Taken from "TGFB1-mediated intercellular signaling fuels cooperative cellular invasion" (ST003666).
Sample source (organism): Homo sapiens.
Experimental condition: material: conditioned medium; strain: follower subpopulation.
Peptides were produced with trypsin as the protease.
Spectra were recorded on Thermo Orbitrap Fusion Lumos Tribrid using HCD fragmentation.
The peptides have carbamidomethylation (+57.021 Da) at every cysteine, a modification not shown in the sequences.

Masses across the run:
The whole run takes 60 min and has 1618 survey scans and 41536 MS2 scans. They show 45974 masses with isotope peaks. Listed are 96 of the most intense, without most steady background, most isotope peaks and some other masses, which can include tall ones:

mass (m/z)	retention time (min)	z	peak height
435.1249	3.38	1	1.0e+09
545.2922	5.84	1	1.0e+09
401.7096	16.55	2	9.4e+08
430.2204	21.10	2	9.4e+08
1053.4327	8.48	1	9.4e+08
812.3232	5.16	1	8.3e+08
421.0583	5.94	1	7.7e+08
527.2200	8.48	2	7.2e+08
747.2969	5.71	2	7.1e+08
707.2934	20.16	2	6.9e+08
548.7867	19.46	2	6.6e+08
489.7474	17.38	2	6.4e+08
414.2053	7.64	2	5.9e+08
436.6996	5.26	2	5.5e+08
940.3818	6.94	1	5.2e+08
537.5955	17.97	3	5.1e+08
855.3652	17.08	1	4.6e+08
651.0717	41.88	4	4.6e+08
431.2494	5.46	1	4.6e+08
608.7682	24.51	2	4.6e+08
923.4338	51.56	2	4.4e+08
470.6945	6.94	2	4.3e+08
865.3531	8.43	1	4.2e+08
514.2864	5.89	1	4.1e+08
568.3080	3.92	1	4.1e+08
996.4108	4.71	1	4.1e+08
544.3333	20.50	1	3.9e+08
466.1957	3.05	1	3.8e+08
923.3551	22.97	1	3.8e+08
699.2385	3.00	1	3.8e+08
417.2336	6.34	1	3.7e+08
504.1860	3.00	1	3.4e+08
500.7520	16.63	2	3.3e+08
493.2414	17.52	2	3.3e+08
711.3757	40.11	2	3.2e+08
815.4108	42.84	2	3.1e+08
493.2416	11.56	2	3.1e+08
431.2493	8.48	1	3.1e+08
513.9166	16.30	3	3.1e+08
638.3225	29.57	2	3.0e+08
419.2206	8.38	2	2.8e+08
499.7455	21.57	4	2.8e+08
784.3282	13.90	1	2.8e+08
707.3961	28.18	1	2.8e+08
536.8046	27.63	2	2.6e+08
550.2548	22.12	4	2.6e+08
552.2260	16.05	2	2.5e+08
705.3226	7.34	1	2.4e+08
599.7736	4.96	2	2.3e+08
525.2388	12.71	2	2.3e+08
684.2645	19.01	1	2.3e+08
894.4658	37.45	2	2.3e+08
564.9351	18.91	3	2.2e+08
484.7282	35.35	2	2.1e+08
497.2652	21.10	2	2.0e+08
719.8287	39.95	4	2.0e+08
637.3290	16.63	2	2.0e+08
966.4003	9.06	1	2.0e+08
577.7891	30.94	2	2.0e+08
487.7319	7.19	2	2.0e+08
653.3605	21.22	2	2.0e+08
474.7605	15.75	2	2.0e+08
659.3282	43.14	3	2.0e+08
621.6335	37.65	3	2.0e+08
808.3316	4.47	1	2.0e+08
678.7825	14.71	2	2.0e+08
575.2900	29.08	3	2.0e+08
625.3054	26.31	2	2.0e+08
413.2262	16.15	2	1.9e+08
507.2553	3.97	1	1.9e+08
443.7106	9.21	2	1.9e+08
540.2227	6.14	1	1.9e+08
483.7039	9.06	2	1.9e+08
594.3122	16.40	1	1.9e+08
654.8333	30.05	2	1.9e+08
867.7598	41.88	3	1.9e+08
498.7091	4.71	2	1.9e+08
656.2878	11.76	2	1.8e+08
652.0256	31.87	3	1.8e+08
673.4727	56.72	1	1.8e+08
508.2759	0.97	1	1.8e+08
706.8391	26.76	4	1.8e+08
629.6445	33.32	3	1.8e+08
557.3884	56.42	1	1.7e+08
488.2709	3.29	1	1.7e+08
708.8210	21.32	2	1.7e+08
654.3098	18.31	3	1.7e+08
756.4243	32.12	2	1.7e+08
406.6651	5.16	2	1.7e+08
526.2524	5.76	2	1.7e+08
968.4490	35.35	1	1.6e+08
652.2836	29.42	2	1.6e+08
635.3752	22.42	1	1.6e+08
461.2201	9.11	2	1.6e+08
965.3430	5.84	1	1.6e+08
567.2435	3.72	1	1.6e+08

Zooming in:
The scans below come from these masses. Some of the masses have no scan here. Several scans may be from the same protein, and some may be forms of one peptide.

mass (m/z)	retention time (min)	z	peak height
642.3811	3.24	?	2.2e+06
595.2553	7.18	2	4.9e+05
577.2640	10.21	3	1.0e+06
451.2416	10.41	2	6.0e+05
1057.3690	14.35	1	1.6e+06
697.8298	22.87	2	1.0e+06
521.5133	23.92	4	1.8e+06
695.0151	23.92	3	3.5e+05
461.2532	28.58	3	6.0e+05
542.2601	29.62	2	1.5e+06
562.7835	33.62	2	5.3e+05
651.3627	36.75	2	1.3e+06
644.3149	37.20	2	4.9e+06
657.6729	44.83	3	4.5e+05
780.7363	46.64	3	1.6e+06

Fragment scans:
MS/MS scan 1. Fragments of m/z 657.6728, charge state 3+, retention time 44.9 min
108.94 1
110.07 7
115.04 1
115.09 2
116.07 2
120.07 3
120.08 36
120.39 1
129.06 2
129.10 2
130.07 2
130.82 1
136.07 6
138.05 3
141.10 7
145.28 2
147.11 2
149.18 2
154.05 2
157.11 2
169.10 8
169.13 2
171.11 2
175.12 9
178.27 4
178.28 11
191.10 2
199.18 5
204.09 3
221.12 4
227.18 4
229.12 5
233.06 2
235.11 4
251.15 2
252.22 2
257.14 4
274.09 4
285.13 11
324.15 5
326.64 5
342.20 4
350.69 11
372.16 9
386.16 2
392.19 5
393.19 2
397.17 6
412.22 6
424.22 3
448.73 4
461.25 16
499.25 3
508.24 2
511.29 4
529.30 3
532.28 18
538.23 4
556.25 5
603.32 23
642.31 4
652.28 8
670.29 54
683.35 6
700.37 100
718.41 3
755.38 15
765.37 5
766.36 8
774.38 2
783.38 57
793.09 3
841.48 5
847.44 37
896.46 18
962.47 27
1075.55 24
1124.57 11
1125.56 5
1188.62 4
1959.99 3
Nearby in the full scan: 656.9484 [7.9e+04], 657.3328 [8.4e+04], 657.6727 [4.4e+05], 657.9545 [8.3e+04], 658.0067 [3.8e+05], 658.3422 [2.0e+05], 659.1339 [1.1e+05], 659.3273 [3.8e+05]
Peptide candidates:
#1 HFSPSNIILDFPAAGSAAR	99%
Ion assignments: 110.07 imm(H), 120.08 imm(F), 129.06 internal AG, 141.10 internal PA-CO, 157.11 y1-H2O, 169.10 internal PA, 175.12 y1, 199.18 internal II-CO, 227.18 internal II, 229.12 internal LD, 235.11 internal FS, 257.14 a2, 285.13 b2, 326.64 b6-H2O++, 342.20 internal ILD, 350.69 y8++, 372.16 b3, 386.16 internal SPSN, 392.19 b7++, 412.22 internal PSNI, 448.73 b8++, 461.25 y5, 532.28 y6, 538.23 b5-H2O, 556.25 b5, 603.32 y7, 652.28 b6-H2O, 670.29 b6, 683.35 y8-NH3, 700.37 y8, 755.38 a7, 765.37 b7-H2O, 766.36 b7-NH3, 783.38 b7, 847.44 y9, 896.46 b8, 962.47 y10, 1075.55 y11, 1124.57 b10

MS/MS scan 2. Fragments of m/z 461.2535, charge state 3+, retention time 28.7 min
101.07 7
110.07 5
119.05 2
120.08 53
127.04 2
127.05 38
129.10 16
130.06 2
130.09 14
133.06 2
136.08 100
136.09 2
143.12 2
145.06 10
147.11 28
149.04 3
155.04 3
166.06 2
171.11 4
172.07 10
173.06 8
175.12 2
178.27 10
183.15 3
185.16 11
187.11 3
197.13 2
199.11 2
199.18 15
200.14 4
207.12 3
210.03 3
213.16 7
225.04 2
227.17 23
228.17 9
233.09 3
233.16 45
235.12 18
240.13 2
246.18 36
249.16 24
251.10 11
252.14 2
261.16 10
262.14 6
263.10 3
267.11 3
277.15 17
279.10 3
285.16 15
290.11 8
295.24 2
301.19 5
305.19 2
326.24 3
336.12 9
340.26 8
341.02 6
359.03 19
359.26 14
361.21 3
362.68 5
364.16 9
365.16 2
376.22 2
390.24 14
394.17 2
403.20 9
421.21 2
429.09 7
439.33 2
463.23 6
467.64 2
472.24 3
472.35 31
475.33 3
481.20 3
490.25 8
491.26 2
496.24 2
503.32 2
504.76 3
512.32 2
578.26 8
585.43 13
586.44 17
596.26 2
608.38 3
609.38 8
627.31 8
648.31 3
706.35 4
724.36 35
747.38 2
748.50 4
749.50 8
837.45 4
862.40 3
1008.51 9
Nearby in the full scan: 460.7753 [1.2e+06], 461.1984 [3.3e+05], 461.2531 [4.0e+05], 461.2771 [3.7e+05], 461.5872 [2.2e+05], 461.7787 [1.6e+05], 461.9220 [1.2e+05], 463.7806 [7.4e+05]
Peptide candidates:
#1 LFIGNLPHEVDK	99%
Ion assignments: 110.07 imm(H), 120.08 imm(F), 129.10 y1-H2O, 130.09 y1-NH3, 147.11 y1, 233.16 a2, 261.16 b2, 262.14 y2, 285.16 internal IGN, 361.21 y3, 362.68 y6++, 364.16 internal PHE, 463.23 internal PHEV, 472.24 y4-H2O, 481.20 internal HEVD, 490.25 y4, 496.24 y9-NH3++, 504.76 y9++, 578.26 internal PHEVD, 627.31 y5, 706.35 y6-H2O, 724.36 y6, 837.45 y7, 1008.51 y9

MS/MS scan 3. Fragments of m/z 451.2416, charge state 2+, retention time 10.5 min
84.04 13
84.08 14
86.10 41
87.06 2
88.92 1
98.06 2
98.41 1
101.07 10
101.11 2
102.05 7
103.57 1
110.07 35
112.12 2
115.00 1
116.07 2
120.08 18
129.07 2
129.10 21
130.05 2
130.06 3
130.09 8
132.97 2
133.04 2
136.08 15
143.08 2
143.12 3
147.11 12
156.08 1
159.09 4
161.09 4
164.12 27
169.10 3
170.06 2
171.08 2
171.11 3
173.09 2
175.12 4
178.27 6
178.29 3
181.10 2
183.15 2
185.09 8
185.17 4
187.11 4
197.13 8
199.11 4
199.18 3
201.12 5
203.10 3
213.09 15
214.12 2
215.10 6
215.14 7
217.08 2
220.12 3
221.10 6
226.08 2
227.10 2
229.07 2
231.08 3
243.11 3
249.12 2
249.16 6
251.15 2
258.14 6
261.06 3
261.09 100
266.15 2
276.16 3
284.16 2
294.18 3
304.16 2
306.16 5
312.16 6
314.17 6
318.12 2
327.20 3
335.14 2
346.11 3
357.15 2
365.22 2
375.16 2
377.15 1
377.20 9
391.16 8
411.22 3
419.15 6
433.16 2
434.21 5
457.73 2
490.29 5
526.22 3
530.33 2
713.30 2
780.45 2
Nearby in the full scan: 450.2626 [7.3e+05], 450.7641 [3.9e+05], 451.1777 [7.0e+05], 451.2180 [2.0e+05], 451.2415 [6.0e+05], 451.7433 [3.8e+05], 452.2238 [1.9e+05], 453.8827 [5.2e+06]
Peptide candidates: unknown

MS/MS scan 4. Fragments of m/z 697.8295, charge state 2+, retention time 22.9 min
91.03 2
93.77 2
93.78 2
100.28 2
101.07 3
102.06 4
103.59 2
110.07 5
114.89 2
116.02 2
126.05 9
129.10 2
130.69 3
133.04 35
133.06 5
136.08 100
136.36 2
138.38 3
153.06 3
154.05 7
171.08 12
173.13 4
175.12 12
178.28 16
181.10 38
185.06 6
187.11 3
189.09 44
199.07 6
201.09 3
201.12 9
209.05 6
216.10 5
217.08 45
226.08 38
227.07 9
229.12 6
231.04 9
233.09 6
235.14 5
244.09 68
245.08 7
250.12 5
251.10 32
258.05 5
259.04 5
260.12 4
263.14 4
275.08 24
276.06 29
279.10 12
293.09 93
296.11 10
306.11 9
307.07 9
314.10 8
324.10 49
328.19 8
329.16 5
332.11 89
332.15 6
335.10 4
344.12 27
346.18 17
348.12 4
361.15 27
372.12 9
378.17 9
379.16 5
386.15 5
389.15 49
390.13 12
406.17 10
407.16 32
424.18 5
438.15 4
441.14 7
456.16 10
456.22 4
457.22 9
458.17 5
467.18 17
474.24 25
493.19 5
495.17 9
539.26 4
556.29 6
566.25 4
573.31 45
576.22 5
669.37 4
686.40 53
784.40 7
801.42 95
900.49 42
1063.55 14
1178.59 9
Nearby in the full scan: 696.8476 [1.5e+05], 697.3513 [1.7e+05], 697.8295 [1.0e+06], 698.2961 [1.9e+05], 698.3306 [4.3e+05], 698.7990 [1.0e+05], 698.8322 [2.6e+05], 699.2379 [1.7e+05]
Peptide candidates:
#1 SEDYVDIVQGNR	99%
Ion assignments: 101.07 imm(Q), 102.06 imm(E), 136.08 imm(Y), 175.12 y1, 189.09 a2, 199.07 b2-H2O, 201.12 internal DI-CO, 217.08 b2, 227.07 internal ED-H2O, 229.12 internal DI, 235.14 internal YV-CO, 245.08 internal ED, 251.10 internal DY-CO, 263.14 internal YV, 279.10 internal DY, 314.10 b3-H2O, 328.19 internal VDI, 329.16 y3-NH3, 332.11 b3, 346.18 y3, 378.17 internal DYV, 457.22 y4-NH3, 467.18 a4, 474.24 y4, 493.19 internal DYVD, 495.17 b4, 573.31 y5, 669.37 y6-NH3, 686.40 y6, 801.42 y7, 900.49 y8, 1063.55 y9, 1178.59 y10

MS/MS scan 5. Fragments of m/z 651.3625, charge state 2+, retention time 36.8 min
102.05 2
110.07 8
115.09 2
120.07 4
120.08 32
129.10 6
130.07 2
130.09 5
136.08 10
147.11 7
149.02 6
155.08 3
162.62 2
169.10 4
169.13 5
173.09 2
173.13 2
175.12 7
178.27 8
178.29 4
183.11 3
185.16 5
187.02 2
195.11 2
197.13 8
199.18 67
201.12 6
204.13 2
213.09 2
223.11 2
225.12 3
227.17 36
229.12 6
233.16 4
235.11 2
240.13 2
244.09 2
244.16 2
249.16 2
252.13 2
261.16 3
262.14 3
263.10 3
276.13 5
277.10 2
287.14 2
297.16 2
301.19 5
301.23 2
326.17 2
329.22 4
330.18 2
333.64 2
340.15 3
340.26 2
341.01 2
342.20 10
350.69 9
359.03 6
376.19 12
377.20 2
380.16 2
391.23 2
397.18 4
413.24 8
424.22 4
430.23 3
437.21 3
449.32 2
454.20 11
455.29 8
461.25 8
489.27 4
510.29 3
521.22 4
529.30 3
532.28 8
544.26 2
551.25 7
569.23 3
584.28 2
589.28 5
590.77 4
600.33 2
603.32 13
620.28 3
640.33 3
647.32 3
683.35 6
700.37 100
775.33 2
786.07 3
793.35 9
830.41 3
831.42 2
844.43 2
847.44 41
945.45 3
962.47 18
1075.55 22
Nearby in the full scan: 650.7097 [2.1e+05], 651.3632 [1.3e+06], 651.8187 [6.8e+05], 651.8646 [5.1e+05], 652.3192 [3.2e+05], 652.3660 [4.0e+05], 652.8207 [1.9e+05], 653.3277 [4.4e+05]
Relative to scan 1, the neutral mass is about 669.29 Da lighter. The peaks in common include scan 1's y1, y6, y7, y8, y8++, y9, y10 and y11. Shifted by that mass: that scan's b8 to 227.17 (b2 here), b10 to 455.29 (b4 here).
Peptide candidates:
#1 IILDFPAAGSAAR	99%
Ion assignments: 120.08 imm(F), 169.10 internal PA, 175.12 y1, 199.18 a2, 201.12 internal LD-CO, 227.17 b2, 229.12 internal LD, 235.11 internal DF-CO, 240.13 internal PAA, 263.10 internal DF, 287.14 internal AAGS, 297.16 internal PAAG, 340.26 b3, 342.20 internal ILD, 350.69 y8++, 376.19 internal LDF, 424.22 y9++, 455.29 b4, 489.27 internal ILDF, 532.28 y6, 603.32 y7, 683.35 y8-NH3, 700.37 y8, 830.41 y9-NH3, 847.44 y9, 962.47 y10, 1075.55 y11

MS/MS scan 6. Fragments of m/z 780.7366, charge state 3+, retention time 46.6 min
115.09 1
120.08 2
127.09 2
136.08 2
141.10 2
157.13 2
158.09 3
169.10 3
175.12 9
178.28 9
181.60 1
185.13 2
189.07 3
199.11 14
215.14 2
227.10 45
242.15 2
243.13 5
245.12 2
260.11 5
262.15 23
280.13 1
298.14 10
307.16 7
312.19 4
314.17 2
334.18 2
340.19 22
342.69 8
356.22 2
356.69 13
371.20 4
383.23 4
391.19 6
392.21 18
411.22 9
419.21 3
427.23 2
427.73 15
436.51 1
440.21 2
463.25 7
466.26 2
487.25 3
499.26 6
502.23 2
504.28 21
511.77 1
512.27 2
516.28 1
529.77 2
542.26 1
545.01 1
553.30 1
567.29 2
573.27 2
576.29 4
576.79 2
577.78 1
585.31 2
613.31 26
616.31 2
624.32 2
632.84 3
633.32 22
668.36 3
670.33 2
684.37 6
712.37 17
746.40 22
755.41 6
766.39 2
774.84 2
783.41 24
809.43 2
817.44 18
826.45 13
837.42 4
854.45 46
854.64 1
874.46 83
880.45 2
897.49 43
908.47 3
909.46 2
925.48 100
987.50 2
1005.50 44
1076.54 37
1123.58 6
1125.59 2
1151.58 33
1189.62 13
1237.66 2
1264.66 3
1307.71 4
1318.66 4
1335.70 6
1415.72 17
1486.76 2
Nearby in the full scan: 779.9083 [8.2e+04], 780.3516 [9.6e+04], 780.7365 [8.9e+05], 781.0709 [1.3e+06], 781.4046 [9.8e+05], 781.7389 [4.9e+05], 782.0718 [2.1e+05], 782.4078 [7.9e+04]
Peptide candidates:
#1 RDVQNVAAAPELAMGALELESR	99%
Ion assignments: 141.10 internal AP-CO, 157.13 internal LA-CO, 158.09 y1-NH3, 169.10 internal AP, 175.12 y1, 185.13 internal LA, 189.07 internal MG, 199.11 internal PE-CO, 215.14 internal EL-CO, 227.10 internal PE, 242.15 internal VAA, 243.13 internal EL, 245.12 y2-NH3, 260.11 internal AMG, 262.15 y2, 280.13 internal APE-H2O, 298.14 internal APE, 307.16 b5++, 314.17 internal ELA, 340.19 internal PEL, 356.22 internal LEL, 356.69 b6++, 391.19 y3, 392.21 b7++, 411.22 internal APEL, 419.21 b8-NH3++, 427.73 b8++, 463.25 b9++, 487.25 y4-NH3, 499.26 b4, 504.28 y4, 511.77 b10++, 529.77 y10-H2O++, 567.29 b11-H2O++, 576.29 b11++, 585.31 a5, 613.31 b5, 624.32 b12-NH3++, 632.84 b12++, 633.32 y5, 668.36 b13++, 684.37 a6, 712.37 b6, 746.40 y6, 755.41 a7, 766.39 b7-NH3, 783.41 b7, 817.44 y7, 826.45 a8, 837.42 b8-NH3, 854.45 b8, 874.46 y8, 897.49 a9, 925.48 b9, 987.50 y9-H2O, 1005.50 y9, 1076.54 y10, 1123.58 a11, 1151.58 b11, 1189.62 y11, 1264.66 b12, 1307.71 a13, 1318.66 y12, 1335.70 b13, 1415.72 y13, 1486.76 y14

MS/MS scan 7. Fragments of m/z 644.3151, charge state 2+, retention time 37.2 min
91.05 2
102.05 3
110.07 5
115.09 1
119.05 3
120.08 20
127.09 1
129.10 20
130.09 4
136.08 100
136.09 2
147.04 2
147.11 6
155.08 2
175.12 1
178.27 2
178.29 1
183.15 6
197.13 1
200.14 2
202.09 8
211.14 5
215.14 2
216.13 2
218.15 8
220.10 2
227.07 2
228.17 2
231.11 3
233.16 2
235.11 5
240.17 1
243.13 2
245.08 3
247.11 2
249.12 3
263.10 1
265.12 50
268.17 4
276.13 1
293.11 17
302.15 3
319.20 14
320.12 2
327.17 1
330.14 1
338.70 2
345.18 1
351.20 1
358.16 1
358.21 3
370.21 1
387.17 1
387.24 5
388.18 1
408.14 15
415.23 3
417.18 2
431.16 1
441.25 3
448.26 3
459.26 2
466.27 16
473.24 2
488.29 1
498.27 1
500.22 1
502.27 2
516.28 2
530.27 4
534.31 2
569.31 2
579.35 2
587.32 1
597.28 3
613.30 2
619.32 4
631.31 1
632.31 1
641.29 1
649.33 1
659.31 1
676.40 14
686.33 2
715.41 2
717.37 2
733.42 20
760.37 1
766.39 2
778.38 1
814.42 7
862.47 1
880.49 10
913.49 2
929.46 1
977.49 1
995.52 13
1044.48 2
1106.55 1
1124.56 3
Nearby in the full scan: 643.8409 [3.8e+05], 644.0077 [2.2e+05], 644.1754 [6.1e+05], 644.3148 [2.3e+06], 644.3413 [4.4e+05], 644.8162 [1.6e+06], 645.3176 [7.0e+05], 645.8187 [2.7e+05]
Peptide candidates:
#1 YEDFGPLFTAK	99%
Ion assignments: 102.05 imm(E), 120.08 imm(F), 127.09 internal GP-CO, 129.10 y1-H2O, 130.09 y1-NH3, 136.08 imm(Y), 147.11 y1, 155.08 internal GP, 183.15 internal PL-CO, 200.14 y2-H2O, 211.14 internal PL, 218.15 y2, 227.07 internal ED-H2O, 231.11 internal FT-H2O, 235.11 internal DF-CO, 245.08 internal ED, 249.12 internal FT, 263.10 internal DF, 265.12 a2, 268.17 internal GPL, 293.11 b2, 302.15 internal FGP, 319.20 y3, 320.12 internal DFG, 338.70 y6++, 358.21 y7-H2O++, 408.14 b3, 415.23 internal FGPL, 417.18 internal DFGP, 448.26 y4-H2O, 459.26 internal PLFT, 466.27 y4, 579.35 y5, 676.40 y6, 715.41 y7-H2O, 733.42 y7, 880.49 y8, 995.52 y9, 1106.55 y10-H2O, 1124.56 y10

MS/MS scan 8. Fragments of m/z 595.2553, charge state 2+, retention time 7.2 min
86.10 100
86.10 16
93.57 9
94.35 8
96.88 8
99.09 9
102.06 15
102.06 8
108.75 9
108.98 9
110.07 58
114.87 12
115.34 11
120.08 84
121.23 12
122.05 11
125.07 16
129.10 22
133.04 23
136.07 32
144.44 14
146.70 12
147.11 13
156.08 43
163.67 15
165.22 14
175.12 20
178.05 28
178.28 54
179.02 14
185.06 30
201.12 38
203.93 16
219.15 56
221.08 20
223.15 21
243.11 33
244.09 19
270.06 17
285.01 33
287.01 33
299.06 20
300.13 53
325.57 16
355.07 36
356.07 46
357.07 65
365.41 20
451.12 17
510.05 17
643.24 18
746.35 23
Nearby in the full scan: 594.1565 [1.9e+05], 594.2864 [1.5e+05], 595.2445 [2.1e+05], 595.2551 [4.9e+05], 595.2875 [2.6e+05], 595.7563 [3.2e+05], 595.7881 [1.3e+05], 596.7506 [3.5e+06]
Peptide candidates:
#1 KGMWSEGNGSH	45%
Ion assignments: 102.06 imm(E), 110.07 imm(H), 156.08 y1, 243.11 y2, 300.13 y3

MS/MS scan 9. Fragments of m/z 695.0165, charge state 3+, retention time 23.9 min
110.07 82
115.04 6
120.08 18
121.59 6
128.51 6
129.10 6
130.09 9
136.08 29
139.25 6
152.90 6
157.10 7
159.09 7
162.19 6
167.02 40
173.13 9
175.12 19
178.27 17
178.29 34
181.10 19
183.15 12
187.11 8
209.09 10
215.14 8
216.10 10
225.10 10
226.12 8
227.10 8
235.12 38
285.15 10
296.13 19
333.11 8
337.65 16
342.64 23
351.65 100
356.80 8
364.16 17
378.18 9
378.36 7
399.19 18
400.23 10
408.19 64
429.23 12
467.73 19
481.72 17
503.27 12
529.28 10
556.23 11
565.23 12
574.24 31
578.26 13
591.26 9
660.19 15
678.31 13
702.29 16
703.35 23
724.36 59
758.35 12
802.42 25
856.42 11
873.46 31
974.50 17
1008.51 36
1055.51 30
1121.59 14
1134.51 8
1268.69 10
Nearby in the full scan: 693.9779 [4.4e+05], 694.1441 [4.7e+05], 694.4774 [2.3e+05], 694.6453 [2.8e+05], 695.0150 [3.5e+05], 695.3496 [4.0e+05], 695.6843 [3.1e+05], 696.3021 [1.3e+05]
Peptide candidates:
#1 HPDSHQLFIGNLPHEVDK	90%
Ion assignments: 110.07 imm(H), 120.08 imm(F), 129.10 y1-H2O, 130.09 y1-NH3, 225.10 internal SH, 235.12 b2, 285.15 internal IGN, 342.64 b6-H2O++, 351.65 b6++, 364.16 internal PHE, 399.19 b7-H2O++, 408.19 b7++, 467.73 y8-NH3++, 481.72 b8++, 556.23 b5-H2O, 565.23 internal PDSHQ, 574.24 b5, 578.26 internal PHEVD, 702.29 b6, 724.36 y6, 1008.51 y9, 1121.59 y10

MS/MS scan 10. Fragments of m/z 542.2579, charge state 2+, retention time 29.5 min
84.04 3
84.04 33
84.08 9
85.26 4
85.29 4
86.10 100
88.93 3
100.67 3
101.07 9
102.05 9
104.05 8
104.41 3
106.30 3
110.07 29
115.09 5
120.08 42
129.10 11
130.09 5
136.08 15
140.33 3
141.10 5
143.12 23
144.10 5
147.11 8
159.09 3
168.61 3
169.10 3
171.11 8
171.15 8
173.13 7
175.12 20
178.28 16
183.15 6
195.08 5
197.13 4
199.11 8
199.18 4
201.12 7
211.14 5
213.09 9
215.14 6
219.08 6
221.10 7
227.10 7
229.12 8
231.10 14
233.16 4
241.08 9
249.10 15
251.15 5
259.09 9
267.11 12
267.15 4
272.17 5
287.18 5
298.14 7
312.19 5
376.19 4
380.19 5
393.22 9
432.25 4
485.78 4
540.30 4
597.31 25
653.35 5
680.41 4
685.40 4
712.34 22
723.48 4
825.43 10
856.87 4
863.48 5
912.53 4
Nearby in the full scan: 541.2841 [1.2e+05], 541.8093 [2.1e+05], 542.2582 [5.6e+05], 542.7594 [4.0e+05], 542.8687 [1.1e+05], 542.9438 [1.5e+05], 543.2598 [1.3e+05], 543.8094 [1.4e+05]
Peptide candidates:
#1 EEIDGFFAR	99%
Ion assignments: 84.04 imm(E-H2O), 86.10 imm(L/I), 102.05 a1, 120.08 imm(F), 175.12 y1, 231.10 a2, 241.08 b2-H2O, 259.09 b2, 376.19 y3-NH3, 393.22 y3, 540.30 y4, 597.31 y5, 712.34 y6, 825.43 y7

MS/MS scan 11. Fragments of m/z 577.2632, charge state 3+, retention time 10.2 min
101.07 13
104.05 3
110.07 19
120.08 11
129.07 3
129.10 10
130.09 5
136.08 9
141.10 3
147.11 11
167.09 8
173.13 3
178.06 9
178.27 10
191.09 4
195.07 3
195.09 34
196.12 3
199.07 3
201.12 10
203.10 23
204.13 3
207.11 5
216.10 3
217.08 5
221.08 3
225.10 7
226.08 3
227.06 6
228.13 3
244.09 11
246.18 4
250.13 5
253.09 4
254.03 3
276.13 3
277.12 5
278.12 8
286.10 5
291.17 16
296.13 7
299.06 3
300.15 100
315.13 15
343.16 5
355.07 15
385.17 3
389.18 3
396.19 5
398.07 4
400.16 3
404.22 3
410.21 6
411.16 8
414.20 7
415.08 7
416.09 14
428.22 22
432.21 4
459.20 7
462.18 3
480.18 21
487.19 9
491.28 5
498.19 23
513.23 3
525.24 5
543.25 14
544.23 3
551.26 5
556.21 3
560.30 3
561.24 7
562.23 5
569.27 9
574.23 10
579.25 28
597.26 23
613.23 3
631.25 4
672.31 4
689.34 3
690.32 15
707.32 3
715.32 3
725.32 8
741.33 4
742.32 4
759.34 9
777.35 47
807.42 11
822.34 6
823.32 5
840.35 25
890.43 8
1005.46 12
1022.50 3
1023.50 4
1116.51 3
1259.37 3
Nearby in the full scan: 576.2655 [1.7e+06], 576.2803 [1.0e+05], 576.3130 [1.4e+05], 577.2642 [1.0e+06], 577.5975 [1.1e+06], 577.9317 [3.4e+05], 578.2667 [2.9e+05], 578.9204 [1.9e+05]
Peptide candidates:
#1 GHTDSVQDISFDHSGK	99%
Ion assignments: 101.07 imm(Q), 110.07 imm(H), 120.08 imm(F), 129.10 y1-H2O, 130.09 y1-NH3, 147.11 y1, 167.09 a2, 173.13 internal IS-CO, 195.09 b2, 199.07 internal TD-H2O, 201.12 internal IS, 204.13 y2, 216.10 internal QD-CO, 217.08 internal TD, 225.10 internal HS, 228.13 internal VQ, 244.09 internal QD, 253.09 internal DH, 278.12 b3-H2O, 291.17 y3, 296.13 b3, 389.18 y7++, 410.21 y4-H2O, 411.16 b4, 428.22 y4, 480.18 b5-H2O, 487.19 internal SFDH, 498.19 b5, 525.24 y5-H2O, 543.25 y5, 569.27 a6, 579.25 b6-H2O, 597.26 b6, 672.31 y6-H2O, 690.32 y6, 725.32 b7, 759.34 y7-H2O, 777.35 y7, 822.34 b8-H2O, 823.32 b8-NH3, 840.35 b8, 890.43 y8, 1005.46 y9

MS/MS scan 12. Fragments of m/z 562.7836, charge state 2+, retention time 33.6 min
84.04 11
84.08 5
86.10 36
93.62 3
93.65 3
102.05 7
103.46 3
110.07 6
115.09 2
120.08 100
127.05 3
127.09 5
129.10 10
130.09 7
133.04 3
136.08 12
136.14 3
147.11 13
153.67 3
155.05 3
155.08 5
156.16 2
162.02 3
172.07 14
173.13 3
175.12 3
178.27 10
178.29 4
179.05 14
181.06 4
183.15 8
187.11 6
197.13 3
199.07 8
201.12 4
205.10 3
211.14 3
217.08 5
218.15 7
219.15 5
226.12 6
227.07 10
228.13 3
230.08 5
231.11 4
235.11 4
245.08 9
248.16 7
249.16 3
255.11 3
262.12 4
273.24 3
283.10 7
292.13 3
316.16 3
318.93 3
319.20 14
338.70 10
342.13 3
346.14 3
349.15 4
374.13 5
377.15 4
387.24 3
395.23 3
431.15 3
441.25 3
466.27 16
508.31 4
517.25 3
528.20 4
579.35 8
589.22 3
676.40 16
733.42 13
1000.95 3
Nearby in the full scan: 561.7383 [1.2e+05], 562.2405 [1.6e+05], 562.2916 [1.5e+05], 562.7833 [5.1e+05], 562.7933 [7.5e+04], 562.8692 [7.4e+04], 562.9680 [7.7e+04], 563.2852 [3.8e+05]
Compared with scan 7, the neutral mass is about 163.06 Da lighter. Shared peaks include scan 7's y1, y2, y3, y4, y5, y6, y6++ and y7. Shifted by that mass: scan 7's b3 to 245.08 (b2 here).
Peptide candidates:
#1 EDFGPLFTAK	99%
Ion assignments: 84.04 imm(E-H2O), 84.08 imm(K-NH3), 86.10 imm(L/I), 102.05 a1, 120.08 imm(F), 127.09 internal GP-CO, 129.10 y1-H2O, 130.09 y1-NH3, 147.11 y1, 155.08 internal GP, 183.15 internal PL-CO, 201.12 y2-NH3, 205.10 internal FG, 211.14 internal PL, 217.08 a2, 218.15 y2, 227.07 b2-H2O, 245.08 b2, 319.20 y3, 338.70 y6++, 374.13 b3-H2O, 431.15 b4-H2O, 466.27 y4, 528.20 b5-H2O, 579.35 y5, 676.40 y6, 733.42 y7

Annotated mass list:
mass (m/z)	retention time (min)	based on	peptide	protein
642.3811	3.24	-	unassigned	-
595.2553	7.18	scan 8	KGMWSEGNGSH (only a guess)	SND1, if the peptide is right
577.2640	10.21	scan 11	GHTDSVQDISFDHSGK	PAFAH1B1
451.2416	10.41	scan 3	unassigned	-
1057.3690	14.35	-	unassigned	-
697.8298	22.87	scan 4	SEDYVDIVQGNR	PLOD2
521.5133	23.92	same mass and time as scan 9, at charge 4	HPDSHQLFIGNLPHEVDK	G3BP1
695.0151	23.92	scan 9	HPDSHQLFIGNLPHEVDK	G3BP1
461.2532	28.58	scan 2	LFIGNLPHEVDK	G3BP1
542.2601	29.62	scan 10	EEIDGFFAR	QSOX1
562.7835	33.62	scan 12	EDFGPLFTAK	FUCA2
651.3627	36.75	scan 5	IILDFPAAGSAAR	QSOX1
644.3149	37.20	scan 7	YEDFGPLFTAK	FUCA2
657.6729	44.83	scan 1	HFSPSNIILDFPAAGSAAR	QSOX1
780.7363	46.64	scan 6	RDVQNVAAAPELAMGALELESR	QSOX1

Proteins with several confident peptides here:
- Scans 1, 5, 6 and 10: 4 peptides of Sulfhydryl oxidase 1 (QSOX1, O00391). These scans cover residues 174-182 and 534-574 of its 747 residues.
- Scans 2 and 9: 2 peptides of Ras GTPase-activating protein-binding protein 1 (G3BP1, Q13283). These scans cover residues 336-353 of its 466 residues.
- Scans 7 and 12: 2 peptides of Plasma alpha-L-fucosidase (FUCA2, Q9BTY2). These scans cover residues 100-110 of its 467 residues.